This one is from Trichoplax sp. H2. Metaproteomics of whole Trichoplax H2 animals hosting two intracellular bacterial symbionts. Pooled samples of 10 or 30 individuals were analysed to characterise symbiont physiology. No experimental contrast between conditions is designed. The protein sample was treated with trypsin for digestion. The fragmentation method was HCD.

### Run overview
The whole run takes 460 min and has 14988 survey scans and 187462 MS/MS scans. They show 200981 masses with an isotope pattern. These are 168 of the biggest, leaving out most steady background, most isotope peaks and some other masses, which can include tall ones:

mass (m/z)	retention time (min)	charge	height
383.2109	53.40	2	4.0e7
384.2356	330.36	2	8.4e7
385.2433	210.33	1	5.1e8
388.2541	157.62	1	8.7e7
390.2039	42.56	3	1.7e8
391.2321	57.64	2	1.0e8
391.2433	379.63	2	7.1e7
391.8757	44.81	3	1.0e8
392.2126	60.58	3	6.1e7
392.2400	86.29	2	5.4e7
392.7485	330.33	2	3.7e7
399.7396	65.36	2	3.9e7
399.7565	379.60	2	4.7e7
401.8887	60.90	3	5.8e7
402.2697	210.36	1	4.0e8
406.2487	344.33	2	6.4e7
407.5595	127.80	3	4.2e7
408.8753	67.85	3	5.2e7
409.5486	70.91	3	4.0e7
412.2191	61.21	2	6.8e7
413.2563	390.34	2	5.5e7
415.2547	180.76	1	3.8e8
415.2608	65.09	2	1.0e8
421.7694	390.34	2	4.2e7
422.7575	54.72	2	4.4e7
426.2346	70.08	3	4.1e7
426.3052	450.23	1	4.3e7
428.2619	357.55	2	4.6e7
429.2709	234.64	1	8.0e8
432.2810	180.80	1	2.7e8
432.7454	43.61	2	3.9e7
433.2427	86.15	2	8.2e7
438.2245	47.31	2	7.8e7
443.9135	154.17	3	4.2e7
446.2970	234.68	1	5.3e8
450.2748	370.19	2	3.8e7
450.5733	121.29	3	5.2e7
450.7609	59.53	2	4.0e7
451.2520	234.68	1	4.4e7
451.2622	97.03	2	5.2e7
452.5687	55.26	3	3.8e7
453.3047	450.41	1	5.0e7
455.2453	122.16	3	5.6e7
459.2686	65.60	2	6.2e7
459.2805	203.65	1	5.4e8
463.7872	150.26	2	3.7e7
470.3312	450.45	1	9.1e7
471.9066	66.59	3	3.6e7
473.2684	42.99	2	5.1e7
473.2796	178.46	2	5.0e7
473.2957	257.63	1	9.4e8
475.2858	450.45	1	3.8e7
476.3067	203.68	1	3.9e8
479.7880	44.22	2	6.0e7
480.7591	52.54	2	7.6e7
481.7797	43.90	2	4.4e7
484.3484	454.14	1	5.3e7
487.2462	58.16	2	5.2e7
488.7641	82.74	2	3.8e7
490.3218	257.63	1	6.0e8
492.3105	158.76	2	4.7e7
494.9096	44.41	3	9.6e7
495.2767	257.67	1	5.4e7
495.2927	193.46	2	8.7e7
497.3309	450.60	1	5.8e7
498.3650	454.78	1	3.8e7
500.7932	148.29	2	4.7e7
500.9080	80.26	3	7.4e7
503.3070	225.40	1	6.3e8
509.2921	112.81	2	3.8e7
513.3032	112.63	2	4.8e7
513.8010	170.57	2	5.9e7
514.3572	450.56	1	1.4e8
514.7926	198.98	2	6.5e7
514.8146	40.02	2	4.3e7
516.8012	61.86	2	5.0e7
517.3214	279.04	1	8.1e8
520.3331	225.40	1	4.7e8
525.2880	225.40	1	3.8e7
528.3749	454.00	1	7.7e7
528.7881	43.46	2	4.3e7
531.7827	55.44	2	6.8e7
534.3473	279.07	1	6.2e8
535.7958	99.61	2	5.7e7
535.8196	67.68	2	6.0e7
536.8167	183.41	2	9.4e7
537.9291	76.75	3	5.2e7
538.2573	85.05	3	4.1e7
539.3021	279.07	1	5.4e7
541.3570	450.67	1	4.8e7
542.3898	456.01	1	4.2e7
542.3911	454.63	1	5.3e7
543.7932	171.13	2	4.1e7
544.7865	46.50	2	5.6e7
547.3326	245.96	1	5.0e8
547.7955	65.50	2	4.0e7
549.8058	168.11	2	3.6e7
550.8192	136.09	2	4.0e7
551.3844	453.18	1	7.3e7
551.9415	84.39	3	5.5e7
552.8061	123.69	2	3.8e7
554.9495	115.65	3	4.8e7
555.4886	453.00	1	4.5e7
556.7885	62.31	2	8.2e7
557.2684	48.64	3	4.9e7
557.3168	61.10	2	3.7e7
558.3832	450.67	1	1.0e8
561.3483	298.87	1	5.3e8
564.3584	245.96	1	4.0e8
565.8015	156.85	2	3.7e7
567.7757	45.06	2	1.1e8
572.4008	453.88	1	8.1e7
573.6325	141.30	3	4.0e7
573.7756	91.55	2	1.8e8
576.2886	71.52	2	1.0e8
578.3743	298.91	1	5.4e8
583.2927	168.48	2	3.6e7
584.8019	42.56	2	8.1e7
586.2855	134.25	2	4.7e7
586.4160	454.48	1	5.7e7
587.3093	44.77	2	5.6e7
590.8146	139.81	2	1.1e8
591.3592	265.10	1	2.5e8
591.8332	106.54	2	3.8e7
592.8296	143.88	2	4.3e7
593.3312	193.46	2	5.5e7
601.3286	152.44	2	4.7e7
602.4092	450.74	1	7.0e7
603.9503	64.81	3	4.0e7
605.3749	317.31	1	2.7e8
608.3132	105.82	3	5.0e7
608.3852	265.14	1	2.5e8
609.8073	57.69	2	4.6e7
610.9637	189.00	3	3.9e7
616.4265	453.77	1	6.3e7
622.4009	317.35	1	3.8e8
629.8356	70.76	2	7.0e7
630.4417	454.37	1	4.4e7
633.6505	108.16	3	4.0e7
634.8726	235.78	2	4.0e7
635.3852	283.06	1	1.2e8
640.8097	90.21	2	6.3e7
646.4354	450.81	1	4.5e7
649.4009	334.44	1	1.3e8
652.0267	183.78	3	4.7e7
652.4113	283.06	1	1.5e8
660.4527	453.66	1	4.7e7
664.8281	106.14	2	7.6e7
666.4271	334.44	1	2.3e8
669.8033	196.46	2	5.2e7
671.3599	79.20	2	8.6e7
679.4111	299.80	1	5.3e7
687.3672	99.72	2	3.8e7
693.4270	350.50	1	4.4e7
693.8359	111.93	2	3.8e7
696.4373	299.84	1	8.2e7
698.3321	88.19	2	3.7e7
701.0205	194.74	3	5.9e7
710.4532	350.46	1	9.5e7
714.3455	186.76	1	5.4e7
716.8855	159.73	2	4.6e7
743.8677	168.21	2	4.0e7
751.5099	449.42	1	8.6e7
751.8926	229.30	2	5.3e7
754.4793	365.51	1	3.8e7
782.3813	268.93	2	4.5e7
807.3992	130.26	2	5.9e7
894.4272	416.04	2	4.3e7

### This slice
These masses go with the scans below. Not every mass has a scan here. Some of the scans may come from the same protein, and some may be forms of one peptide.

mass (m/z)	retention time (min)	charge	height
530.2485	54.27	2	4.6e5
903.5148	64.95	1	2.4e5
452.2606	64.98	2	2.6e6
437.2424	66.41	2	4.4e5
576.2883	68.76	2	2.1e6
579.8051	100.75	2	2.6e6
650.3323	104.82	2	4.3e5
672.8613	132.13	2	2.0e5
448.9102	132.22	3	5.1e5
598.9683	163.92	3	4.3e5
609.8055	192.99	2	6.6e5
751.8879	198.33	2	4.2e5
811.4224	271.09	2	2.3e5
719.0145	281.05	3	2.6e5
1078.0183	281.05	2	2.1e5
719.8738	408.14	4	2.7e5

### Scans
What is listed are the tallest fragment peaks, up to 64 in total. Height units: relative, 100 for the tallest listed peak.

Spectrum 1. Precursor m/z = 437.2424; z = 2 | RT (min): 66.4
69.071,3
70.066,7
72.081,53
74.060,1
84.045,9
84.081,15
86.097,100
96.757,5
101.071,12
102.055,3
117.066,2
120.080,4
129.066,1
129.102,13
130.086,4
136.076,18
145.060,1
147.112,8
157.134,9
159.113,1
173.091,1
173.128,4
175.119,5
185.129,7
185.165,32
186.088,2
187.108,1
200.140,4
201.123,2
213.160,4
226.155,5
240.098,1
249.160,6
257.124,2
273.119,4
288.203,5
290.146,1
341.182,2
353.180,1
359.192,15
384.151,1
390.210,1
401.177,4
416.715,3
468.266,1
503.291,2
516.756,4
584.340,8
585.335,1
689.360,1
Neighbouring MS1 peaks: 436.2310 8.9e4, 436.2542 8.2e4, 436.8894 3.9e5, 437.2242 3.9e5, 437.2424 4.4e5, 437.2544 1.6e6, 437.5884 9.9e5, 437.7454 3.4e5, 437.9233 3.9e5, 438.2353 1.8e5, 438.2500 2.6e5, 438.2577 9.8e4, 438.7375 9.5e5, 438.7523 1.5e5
Best hit: IAADLTNR
Est. probability: 55%
Source protein: Methyltransferase type 11 domain-containing protein (TRIADDRAFT_61143, B3SA59, Trichoplax adhaerens), if the peptide is right
Marked peaks:
175.119 → y1
390.210 → y3
503.291 → y4
689.360 → y6
185.129 → b2
585.335 → b6
353.180 → b4-H2O
157.134 → a2
74.060 → immonium T
86.097 → immonium L/I

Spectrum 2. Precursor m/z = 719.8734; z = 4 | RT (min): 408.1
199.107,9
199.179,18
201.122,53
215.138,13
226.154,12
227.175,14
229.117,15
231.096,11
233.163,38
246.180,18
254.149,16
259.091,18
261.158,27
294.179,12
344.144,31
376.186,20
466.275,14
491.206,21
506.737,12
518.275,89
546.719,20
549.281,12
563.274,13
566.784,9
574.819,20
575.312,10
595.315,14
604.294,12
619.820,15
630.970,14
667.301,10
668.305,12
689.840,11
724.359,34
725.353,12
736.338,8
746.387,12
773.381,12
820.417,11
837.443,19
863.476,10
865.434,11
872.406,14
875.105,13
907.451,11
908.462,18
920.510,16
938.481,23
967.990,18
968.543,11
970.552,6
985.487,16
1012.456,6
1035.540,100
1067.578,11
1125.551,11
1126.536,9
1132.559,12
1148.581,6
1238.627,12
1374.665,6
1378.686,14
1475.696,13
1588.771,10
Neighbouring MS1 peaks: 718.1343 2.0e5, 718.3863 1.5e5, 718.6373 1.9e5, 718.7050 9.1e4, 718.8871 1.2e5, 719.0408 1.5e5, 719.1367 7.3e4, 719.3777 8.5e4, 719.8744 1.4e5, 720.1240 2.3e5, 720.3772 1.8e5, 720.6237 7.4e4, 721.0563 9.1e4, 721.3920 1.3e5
Best hit: GPVTENEREILFIDDLPTIEEYRK
Est. probability: 99%
Source protein: Methyltransferase type 11 domain-containing protein (TRIADDRAFT_61143, B3SA59, Trichoplax adhaerens)
Marked peaks:
466.275 → y3
595.315 → y4
199.107 → y4+++
724.359 → y5
837.443 → y6
938.481 → y7
1035.540 → y8
518.275 → y8++
574.819 → y9++
1378.686 → y11
689.840 → y11++
746.387 → y12++
875.105 → y21+++
254.149 → b3
1012.456 → b9
506.737 → b9++
1125.551 → b10
563.274 → b10++
1238.627 → b11
619.820 → b11++
820.417 → y6-NH3
1132.559 → b20-H2O++
226.154 → a3
199.179 → internal IL-CO
201.122 → internal VT
215.138 → internal TI
227.175 → internal IL
229.117 → internal ID
231.096 → internal TE
233.163 → internal LF-CO
259.091 → internal EE
261.158 → internal LF
344.144 → internal IDD
376.186 → internal FID

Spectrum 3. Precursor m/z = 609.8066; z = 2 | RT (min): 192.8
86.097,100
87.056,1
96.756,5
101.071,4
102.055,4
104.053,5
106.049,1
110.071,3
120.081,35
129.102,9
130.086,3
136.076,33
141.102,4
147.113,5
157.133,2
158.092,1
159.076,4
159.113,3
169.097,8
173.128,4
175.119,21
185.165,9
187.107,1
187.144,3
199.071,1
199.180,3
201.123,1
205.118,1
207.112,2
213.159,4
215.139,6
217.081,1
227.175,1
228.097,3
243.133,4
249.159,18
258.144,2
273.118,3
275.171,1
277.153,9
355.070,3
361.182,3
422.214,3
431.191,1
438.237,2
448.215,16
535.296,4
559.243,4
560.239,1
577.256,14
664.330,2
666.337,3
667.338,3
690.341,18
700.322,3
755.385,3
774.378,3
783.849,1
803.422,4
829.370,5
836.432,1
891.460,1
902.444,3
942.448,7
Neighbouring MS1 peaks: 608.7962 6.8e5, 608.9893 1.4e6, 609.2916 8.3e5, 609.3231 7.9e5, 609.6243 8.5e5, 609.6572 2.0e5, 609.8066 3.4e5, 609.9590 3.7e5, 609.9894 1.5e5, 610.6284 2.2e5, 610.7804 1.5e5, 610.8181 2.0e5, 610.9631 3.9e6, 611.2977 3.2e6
Best hit: IYIEDFYQK
Est. probability: 99%
Source protein: Methyltransferase type 11 domain-containing protein (TRIADDRAFT_61143, B3SA59, Trichoplax adhaerens)
Marked peaks:
147.113 → y1
275.171 → y2
438.237 → y3
700.322 → y5
829.370 → y6
942.448 → y7
277.153 → b2
129.102 → y1-H2O
130.086 → y1-NH3
258.144 → y2-NH3
249.159 → a2
215.139 → internal IE-CO
243.133 → internal IE
86.097 → immonium L/I
101.071 → immonium Q
102.055 → immonium E
120.081 → immonium F
136.076 → immonium Y
Likely also present: ASSLNSNDSFILESADR, 3+, precursor 609.29. Ions: b2 159.076, y1 175.119, y3 361.182, y4 448.215, y5 577.256, y6 690.341, y7 803.422

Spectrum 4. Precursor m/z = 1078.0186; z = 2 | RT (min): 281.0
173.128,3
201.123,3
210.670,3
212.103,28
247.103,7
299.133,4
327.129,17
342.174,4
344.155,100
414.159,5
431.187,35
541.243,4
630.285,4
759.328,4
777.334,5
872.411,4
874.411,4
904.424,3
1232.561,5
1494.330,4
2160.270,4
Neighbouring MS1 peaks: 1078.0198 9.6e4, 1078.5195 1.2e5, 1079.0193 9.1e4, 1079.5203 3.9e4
Best hit: SLYDTNTIGGVQIYAQSPNN
Est. probability: 90%
Source protein: Methyltransferase type 11 domain-containing protein (TRIADDRAFT_61143, B3SA59, Trichoplax adhaerens)
Marked peaks:
247.103 → y2
344.155 → y3
431.187 → y4
630.285 → y6
201.123 → b2
327.129 → y3-NH3
414.159 → y4-NH3
777.334 → b7-H2O
173.128 → a2
212.103 → internal PN
299.133 → internal SPN
342.174 → internal GGVQ

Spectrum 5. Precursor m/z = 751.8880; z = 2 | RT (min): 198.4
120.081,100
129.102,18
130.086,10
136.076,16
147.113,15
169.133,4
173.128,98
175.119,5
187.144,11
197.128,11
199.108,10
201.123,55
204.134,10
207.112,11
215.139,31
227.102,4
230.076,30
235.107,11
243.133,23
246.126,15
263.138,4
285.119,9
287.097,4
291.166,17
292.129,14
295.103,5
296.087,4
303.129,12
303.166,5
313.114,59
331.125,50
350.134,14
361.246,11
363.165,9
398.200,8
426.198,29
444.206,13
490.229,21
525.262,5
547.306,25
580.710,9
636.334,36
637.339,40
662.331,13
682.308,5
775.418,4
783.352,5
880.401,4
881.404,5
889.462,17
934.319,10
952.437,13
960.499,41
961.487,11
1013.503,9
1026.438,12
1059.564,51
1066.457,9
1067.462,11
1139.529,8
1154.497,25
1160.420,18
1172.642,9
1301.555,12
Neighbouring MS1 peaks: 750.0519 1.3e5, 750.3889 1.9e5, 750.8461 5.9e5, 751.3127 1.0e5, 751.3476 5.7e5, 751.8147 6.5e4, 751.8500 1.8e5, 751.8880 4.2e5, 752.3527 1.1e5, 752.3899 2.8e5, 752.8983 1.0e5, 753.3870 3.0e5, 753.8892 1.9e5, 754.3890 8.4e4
Best hit: DNTIVANIDGETIK
Est. probability: 99%
Source protein: Superoxide dismutase copper/zinc binding domain-containing protein (TRIADDRAFT_58654, B3S3A9, Trichoplax adhaerens)
Marked peaks:
147.113 → y1
361.246 → y3
547.306 → y5
662.331 → y6
775.418 → y7
889.462 → y8
960.499 → y9
1059.564 → y10
1172.642 → y11
230.076 → b2
331.125 → b3
444.206 → b4
1013.503 → b10
129.102 → y1-H2O
130.086 → y1-NH3
313.114 → b3-H2O
426.198 → b4-H2O
525.262 → b5-H2O
303.129 → a3

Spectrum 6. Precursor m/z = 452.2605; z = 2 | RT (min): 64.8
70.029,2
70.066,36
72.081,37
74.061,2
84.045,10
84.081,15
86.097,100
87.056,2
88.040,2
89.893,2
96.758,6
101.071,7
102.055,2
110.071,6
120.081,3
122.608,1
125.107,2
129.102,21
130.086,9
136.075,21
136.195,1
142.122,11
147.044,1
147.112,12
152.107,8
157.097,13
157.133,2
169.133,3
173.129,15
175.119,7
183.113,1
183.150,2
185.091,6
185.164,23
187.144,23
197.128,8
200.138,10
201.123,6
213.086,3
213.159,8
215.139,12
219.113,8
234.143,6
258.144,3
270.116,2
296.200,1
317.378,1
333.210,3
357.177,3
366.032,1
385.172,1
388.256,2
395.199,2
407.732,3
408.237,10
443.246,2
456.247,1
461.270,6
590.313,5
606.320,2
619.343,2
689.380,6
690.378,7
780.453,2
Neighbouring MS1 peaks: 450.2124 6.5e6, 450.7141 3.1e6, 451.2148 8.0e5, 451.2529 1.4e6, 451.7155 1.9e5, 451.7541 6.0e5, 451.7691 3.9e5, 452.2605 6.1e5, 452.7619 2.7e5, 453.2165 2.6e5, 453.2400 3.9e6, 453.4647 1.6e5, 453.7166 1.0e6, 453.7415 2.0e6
Best hit: LTVEQVSK
Est. probability: 99%
Source protein: Methyltransferase type 11 domain-containing protein (TRIADDRAFT_61143, B3SA59, Trichoplax adhaerens)
Marked peaks:
147.112 → y1
234.143 → y2
333.210 → y3
461.270 → y4
590.313 → y5
689.380 → y6
215.139 → b2
443.246 → b4
129.102 → y1-H2O
130.086 → y1-NH3
197.128 → b2-H2O
296.200 → b3-H2O
187.144 → a2
173.129 → internal TV-CO
183.113 → internal TV-H2O
201.123 → internal TV
357.177 → internal VEQ
456.247 → internal VEQV
72.081 → immonium V
74.061 → immonium T
84.045 → immonium E-H2O
84.081 → immonium K-NH3
86.097 → immonium L/I
101.071 → immonium Q
102.055 → immonium E

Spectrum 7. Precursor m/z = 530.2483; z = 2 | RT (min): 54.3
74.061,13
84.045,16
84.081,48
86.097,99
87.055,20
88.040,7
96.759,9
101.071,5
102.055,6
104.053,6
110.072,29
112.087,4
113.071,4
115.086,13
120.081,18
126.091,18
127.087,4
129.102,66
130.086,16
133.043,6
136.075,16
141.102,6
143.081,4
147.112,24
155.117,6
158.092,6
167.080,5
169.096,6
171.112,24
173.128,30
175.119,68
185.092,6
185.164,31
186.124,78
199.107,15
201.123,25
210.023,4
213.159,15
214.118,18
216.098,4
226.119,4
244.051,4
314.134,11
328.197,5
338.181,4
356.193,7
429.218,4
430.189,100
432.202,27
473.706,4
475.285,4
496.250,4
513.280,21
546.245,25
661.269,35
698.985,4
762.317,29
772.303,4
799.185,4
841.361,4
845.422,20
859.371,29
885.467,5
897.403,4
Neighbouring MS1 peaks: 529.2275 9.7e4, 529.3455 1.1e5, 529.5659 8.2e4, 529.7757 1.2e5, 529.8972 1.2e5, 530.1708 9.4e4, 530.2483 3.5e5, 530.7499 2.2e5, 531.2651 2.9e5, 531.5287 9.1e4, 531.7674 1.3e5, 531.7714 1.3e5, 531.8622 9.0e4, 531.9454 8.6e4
Best hit: LSPTDNPC(+57.02)R
Est. probability: 99%
Source protein: Superoxide dismutase copper/zinc binding domain-containing protein (TRIADDRAFT_58654, B3S3A9, Trichoplax adhaerens)
Marked peaks:
175.119 → y1
432.202 → y3
546.245 → y4
661.269 → y5
762.317 → y6
859.371 → y7
430.189 → y7++
473.706 → y8++
201.123 → b2
158.092 → y1-NH3
841.361 → y7-H2O
173.128 → a2
167.080 → internal SP-H2O
171.112 → internal PT-CO
185.092 → internal SP
199.107 → internal PT
314.134 → internal PTD
74.061 → immonium T
86.097 → immonium L/I
87.055 → immonium N
88.040 → immonium D
112.087 → immonium R-NH3
133.043 → immonium C(cam)

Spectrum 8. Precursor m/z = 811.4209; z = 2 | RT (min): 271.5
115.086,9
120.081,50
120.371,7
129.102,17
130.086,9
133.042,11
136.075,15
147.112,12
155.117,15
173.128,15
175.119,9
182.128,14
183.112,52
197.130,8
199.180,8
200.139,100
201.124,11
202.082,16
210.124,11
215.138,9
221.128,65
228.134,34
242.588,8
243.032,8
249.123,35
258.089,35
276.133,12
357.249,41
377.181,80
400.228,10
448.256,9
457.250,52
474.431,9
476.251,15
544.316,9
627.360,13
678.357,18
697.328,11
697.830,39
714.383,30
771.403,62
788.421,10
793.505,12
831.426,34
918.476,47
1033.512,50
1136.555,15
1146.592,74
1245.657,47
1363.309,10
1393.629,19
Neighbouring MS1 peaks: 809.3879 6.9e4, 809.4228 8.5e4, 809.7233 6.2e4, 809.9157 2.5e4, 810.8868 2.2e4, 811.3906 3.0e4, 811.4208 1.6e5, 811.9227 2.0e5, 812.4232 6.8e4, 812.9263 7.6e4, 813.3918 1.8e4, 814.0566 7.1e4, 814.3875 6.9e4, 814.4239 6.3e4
Best hit: TFQVLDFGSGIGGPAR
Est. probability: 99%
Source protein: Methyltransferase type 11 domain-containing protein (TRIADDRAFT_61143, B3SA59, Trichoplax adhaerens)
Marked peaks:
175.119 → y1
400.228 → y4
457.250 → y5
627.360 → y7
714.383 → y8
771.403 → y9
918.476 → y10
1033.512 → y11
1146.592 → y12
1245.657 → y13
249.123 → b2
377.181 → b3
476.251 → b4
678.357 → y14-H2O++
221.128 → a2
448.256 → a4
200.139 → internal QV-CO
202.082 → internal GSG
228.134 → internal QV
276.133 → internal FQ
120.081 → immonium F

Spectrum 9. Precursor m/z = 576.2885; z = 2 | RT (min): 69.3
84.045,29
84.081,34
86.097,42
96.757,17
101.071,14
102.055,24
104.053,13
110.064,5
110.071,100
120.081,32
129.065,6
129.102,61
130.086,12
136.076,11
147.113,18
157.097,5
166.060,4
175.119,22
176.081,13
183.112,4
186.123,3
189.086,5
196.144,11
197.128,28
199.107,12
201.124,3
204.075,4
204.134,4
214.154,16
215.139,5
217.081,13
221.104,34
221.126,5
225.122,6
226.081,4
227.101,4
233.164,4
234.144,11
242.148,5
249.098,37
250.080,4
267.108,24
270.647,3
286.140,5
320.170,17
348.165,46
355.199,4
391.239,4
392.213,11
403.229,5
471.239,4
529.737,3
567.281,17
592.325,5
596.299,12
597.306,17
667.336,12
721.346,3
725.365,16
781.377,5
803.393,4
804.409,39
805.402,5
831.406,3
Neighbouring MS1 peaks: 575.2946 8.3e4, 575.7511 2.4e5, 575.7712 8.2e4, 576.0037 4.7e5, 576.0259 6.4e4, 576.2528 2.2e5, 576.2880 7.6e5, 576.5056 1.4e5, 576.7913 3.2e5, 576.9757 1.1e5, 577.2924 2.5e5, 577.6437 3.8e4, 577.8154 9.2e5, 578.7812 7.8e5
Best hit: QLENAGFTGSK
Est. probability: 99%
Source protein: Methyltransferase type 11 domain-containing protein (TRIADDRAFT_61143, B3SA59, Trichoplax adhaerens)
Marked peaks:
147.113 → y1
234.144 → y2
392.213 → y4
596.299 → y6
667.336 → y7
781.377 → y8
242.148 → b2
129.102 → y1-H2O
130.086 → y1-NH3
225.122 → b2-NH3
101.071 → a1
214.154 → a2
567.281 → precursor-H2O++
84.045 → immonium E-H2O
84.081 → immonium K-NH3
86.097 → immonium L/I
102.055 → immonium E
120.081 → immonium F

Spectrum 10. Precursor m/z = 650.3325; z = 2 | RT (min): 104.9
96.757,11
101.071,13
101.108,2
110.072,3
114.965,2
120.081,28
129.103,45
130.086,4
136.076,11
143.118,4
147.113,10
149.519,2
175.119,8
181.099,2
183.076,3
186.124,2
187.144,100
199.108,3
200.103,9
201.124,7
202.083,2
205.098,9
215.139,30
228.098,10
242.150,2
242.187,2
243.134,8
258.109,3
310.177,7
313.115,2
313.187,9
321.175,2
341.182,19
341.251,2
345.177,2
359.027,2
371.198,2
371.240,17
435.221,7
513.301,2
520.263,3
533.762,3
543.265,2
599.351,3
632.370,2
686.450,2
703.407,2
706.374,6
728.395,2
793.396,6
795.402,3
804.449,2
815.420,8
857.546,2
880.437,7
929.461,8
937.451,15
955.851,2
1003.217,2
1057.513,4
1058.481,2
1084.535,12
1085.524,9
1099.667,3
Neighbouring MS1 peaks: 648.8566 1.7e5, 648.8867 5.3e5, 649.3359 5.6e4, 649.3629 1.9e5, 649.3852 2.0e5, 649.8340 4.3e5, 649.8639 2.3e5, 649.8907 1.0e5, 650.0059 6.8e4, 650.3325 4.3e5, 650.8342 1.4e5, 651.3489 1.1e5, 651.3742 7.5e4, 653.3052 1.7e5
Best hit: LEQNSELDPVR
Est. probability: 95%
Source protein: Superoxide dismutase copper/zinc binding domain-containing protein (TRIADDRAFT_58654, B3S3A9, Trichoplax adhaerens)
Marked peaks:
175.119 → y1
371.240 → y3
599.351 → y5
728.395 → y6
815.420 → y7
929.461 → y8
1057.513 → y9
243.134 → b2
371.198 → b3
520.263 → y9-H2O++
215.139 → a2
101.071 → immonium Q
Likely also present: TIFGSSGTINSSK, 2+, precursor 649.83. Ions: y1 147.113, y3 321.175, y4 435.221, y7 706.374, y9 880.437

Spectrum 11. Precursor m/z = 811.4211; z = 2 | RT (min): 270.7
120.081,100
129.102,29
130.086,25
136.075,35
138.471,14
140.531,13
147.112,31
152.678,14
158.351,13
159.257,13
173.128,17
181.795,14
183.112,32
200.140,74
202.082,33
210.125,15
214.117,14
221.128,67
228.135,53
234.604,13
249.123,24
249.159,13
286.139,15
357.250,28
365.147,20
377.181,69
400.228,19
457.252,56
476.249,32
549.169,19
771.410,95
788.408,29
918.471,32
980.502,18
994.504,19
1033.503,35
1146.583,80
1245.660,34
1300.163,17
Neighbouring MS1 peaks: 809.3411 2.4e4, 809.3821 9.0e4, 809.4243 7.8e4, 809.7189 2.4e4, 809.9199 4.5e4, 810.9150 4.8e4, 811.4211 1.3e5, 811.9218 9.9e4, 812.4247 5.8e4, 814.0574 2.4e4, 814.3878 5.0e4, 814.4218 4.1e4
Same precursor as scan 8. Recurring here: scan 8's b4, y4, y5, y9, y10, y11, y12 and y13.
Best hit: TFQVLDFGSGIGGPAR
Est. probability: 99%
Source protein: Methyltransferase type 11 domain-containing protein (TRIADDRAFT_61143, B3SA59, Trichoplax adhaerens)
Marked peaks:
400.228 → y4
457.252 → y5
771.410 → y9
918.471 → y10
1033.503 → y11
1146.583 → y12
1245.660 → y13
249.123 → b2
377.181 → b3
476.249 → b4
221.128 → a2
200.140 → internal QV-CO
202.082 → internal GSG
228.135 → internal QV
120.081 → immonium F

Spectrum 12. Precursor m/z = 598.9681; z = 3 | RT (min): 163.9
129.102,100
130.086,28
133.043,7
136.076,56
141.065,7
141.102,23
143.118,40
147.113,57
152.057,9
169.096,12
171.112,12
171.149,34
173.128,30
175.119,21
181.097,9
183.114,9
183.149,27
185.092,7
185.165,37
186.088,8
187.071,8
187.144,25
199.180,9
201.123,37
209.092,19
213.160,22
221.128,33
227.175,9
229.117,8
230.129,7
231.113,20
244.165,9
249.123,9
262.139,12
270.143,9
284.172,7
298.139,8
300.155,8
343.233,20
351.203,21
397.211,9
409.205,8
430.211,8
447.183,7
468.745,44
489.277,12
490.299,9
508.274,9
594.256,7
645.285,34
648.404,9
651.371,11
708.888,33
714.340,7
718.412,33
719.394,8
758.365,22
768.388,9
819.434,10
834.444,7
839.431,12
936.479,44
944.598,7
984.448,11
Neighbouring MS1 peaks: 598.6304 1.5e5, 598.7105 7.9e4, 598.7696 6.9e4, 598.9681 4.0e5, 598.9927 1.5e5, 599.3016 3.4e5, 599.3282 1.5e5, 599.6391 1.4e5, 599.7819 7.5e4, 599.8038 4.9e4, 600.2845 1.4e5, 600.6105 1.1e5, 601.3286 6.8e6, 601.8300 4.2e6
Best hit: KADGSGEITPAYDFPVK
Est. probability: 99%
Source protein: Uncharacterized protein (TRIADDRAFT_28964, B3S4D7, Trichoplax adhaerens)
Marked peaks:
147.113 → y1
343.233 → y3
490.299 → y4
768.388 → y6
839.431 → y7
936.479 → y8
468.745 → y8++
645.285 → b7
758.365 → b8
430.211 → b9++
129.102 → y1-H2O
130.086 → y1-NH3
183.114 → b2-NH3
298.139 → b3-NH3
270.143 → internal TPA
300.155 → internal GEI
447.183 → internal PAYD
594.256 → internal PAYDF
136.076 → immonium Y

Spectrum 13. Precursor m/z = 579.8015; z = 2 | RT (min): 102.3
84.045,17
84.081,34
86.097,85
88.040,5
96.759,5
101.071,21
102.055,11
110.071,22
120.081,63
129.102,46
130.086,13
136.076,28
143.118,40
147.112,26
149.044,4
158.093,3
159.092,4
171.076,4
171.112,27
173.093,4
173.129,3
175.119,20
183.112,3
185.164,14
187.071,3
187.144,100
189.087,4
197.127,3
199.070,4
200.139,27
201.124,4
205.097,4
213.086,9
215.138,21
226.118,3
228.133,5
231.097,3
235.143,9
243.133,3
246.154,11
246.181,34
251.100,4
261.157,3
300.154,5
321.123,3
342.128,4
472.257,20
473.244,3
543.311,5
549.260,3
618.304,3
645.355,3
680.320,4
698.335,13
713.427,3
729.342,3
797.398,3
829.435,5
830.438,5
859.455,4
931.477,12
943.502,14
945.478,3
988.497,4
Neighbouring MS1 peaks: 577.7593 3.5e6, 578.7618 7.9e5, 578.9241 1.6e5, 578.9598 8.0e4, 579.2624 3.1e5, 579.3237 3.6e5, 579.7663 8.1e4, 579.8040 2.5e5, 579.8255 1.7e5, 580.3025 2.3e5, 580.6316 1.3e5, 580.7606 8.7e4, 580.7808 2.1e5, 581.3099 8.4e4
Best hit: AVEIQEDLNK
Est. probability: 95%
Source protein: Methyltransferase type 11 domain-containing protein (TRIADDRAFT_61143, B3SA59, Trichoplax adhaerens)
Marked peaks:
147.112 → y1
261.157 → y2
618.304 → y5
859.455 → y7
988.497 → y8
171.112 → b2
300.154 → b3
129.102 → y1-H2O
130.086 → y1-NH3
729.342 → y6-NH3
143.118 → a2
84.045 → immonium E-H2O
84.081 → immonium K-NH3
86.097 → immonium L/I
88.040 → immonium D
101.071 → immonium Q
102.055 → immonium E

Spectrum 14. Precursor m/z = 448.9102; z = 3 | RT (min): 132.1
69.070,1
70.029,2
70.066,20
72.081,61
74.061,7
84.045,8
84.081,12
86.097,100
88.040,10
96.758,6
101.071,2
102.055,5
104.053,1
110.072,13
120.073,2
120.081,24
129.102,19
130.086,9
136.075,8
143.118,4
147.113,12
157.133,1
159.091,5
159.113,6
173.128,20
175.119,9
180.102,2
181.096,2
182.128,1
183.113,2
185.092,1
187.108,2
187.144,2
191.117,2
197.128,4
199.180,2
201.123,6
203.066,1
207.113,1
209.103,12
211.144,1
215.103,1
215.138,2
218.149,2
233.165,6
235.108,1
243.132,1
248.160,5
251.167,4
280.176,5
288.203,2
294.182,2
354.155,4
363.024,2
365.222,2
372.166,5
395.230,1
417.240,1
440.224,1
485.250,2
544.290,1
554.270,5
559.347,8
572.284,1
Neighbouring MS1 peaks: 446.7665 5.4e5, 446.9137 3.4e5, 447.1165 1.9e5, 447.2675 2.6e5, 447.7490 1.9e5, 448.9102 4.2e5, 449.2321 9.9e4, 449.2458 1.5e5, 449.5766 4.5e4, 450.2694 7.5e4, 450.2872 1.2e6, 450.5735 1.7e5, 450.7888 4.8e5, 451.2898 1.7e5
Best hit: HAYLSVDPTLTK
Est. probability: 99%
Source protein: Superoxide dismutase copper/zinc binding domain-containing protein (TRIADDRAFT_58654, B3S3A9, Trichoplax adhaerens)
Marked peaks:
147.113 → y1
74.061 → y1++
248.160 → y2
559.347 → y5
280.176 → y5++
209.103 → b2
372.166 → b3
485.250 → b4
243.132 → b4++
572.284 → b5
129.102 → y1-H2O
130.086 → y1-NH3
354.155 → b3-H2O
554.270 → b5-H2O
544.290 → a5
159.113 → internal SV-CO
173.128 → internal LS-CO
183.113 → internal LS-H2O
187.108 → internal SV
187.144 → internal TL-CO
197.128 → internal TL-H2O
201.123 → internal LS
207.113 → internal AY-CO
215.103 → internal VD
215.138 → internal TL
235.108 → internal AY
70.066 → immonium P
72.081 → immonium V
84.081 → immonium K-NH3
86.097 → immonium L/I
88.040 → immonium D
110.072 → immonium H
136.075 → immonium Y

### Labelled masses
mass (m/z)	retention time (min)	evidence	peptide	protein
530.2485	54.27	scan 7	LSPTDNPC(+57.02)R	Superoxide dismutase copper/zinc binding domain-containing protein (B3S3A9)
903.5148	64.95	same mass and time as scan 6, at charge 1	LTVEQVSK	Methyltransferase type 11 domain-containing protein (B3SA59)
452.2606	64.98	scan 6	LTVEQVSK	Methyltransferase type 11 domain-containing protein (B3SA59)
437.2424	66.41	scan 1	IAADLTNR (uncertain)	Methyltransferase type 11 domain-containing protein (B3SA59), if the peptide is right
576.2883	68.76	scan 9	QLENAGFTGSK	Methyltransferase type 11 domain-containing protein (B3SA59)
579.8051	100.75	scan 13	AVEIQEDLNK	Methyltransferase type 11 domain-containing protein (B3SA59)
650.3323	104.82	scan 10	LEQNSELDPVR	Superoxide dismutase copper/zinc binding domain-containing protein (B3S3A9)
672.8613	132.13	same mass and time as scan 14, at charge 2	HAYLSVDPTLTK	Superoxide dismutase copper/zinc binding domain-containing protein (B3S3A9)
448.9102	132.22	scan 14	HAYLSVDPTLTK	Superoxide dismutase copper/zinc binding domain-containing protein (B3S3A9)
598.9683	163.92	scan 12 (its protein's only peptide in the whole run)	KADGSGEITPAYDFPVK	Uncharacterized protein (B3S4D7) (rests on one peptide)
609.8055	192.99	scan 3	IYIEDFYQK	Methyltransferase type 11 domain-containing protein (B3SA59)
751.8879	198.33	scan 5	DNTIVANIDGETIK	Superoxide dismutase copper/zinc binding domain-containing protein (B3S3A9)
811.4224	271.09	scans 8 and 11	TFQVLDFGSGIGGPAR	Methyltransferase type 11 domain-containing protein (B3SA59)
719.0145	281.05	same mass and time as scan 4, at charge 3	SLYDTNTIGGVQIYAQSPNN	Methyltransferase type 11 domain-containing protein (B3SA59)
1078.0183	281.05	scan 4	SLYDTNTIGGVQIYAQSPNN	Methyltransferase type 11 domain-containing protein (B3SA59)
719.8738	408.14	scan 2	GPVTENEREILFIDDLPTIEEYRK	Methyltransferase type 11 domain-containing protein (B3SA59)

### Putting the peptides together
- Scans 2, 3, 4, 6, 8, 9, 11 and 13: 7 peptides of Methyltransferase type 11 domain-containing protein (TRIADDRAFT_61143, B3SA59, Trichoplax adhaerens). These scans cover residues 28-46, 70-85, 97-106, 170-202 and 260-279 of its 279 residues. Scan 1 may belong here too.
- Scans 5, 7, 10 and 14: 4 peptides of Superoxide dismutase copper/zinc binding domain-containing protein (TRIADDRAFT_58654, B3S3A9, Trichoplax adhaerens). These scans cover residues 33-46, 249-260, 323-333 and 359-367 of its 902 residues.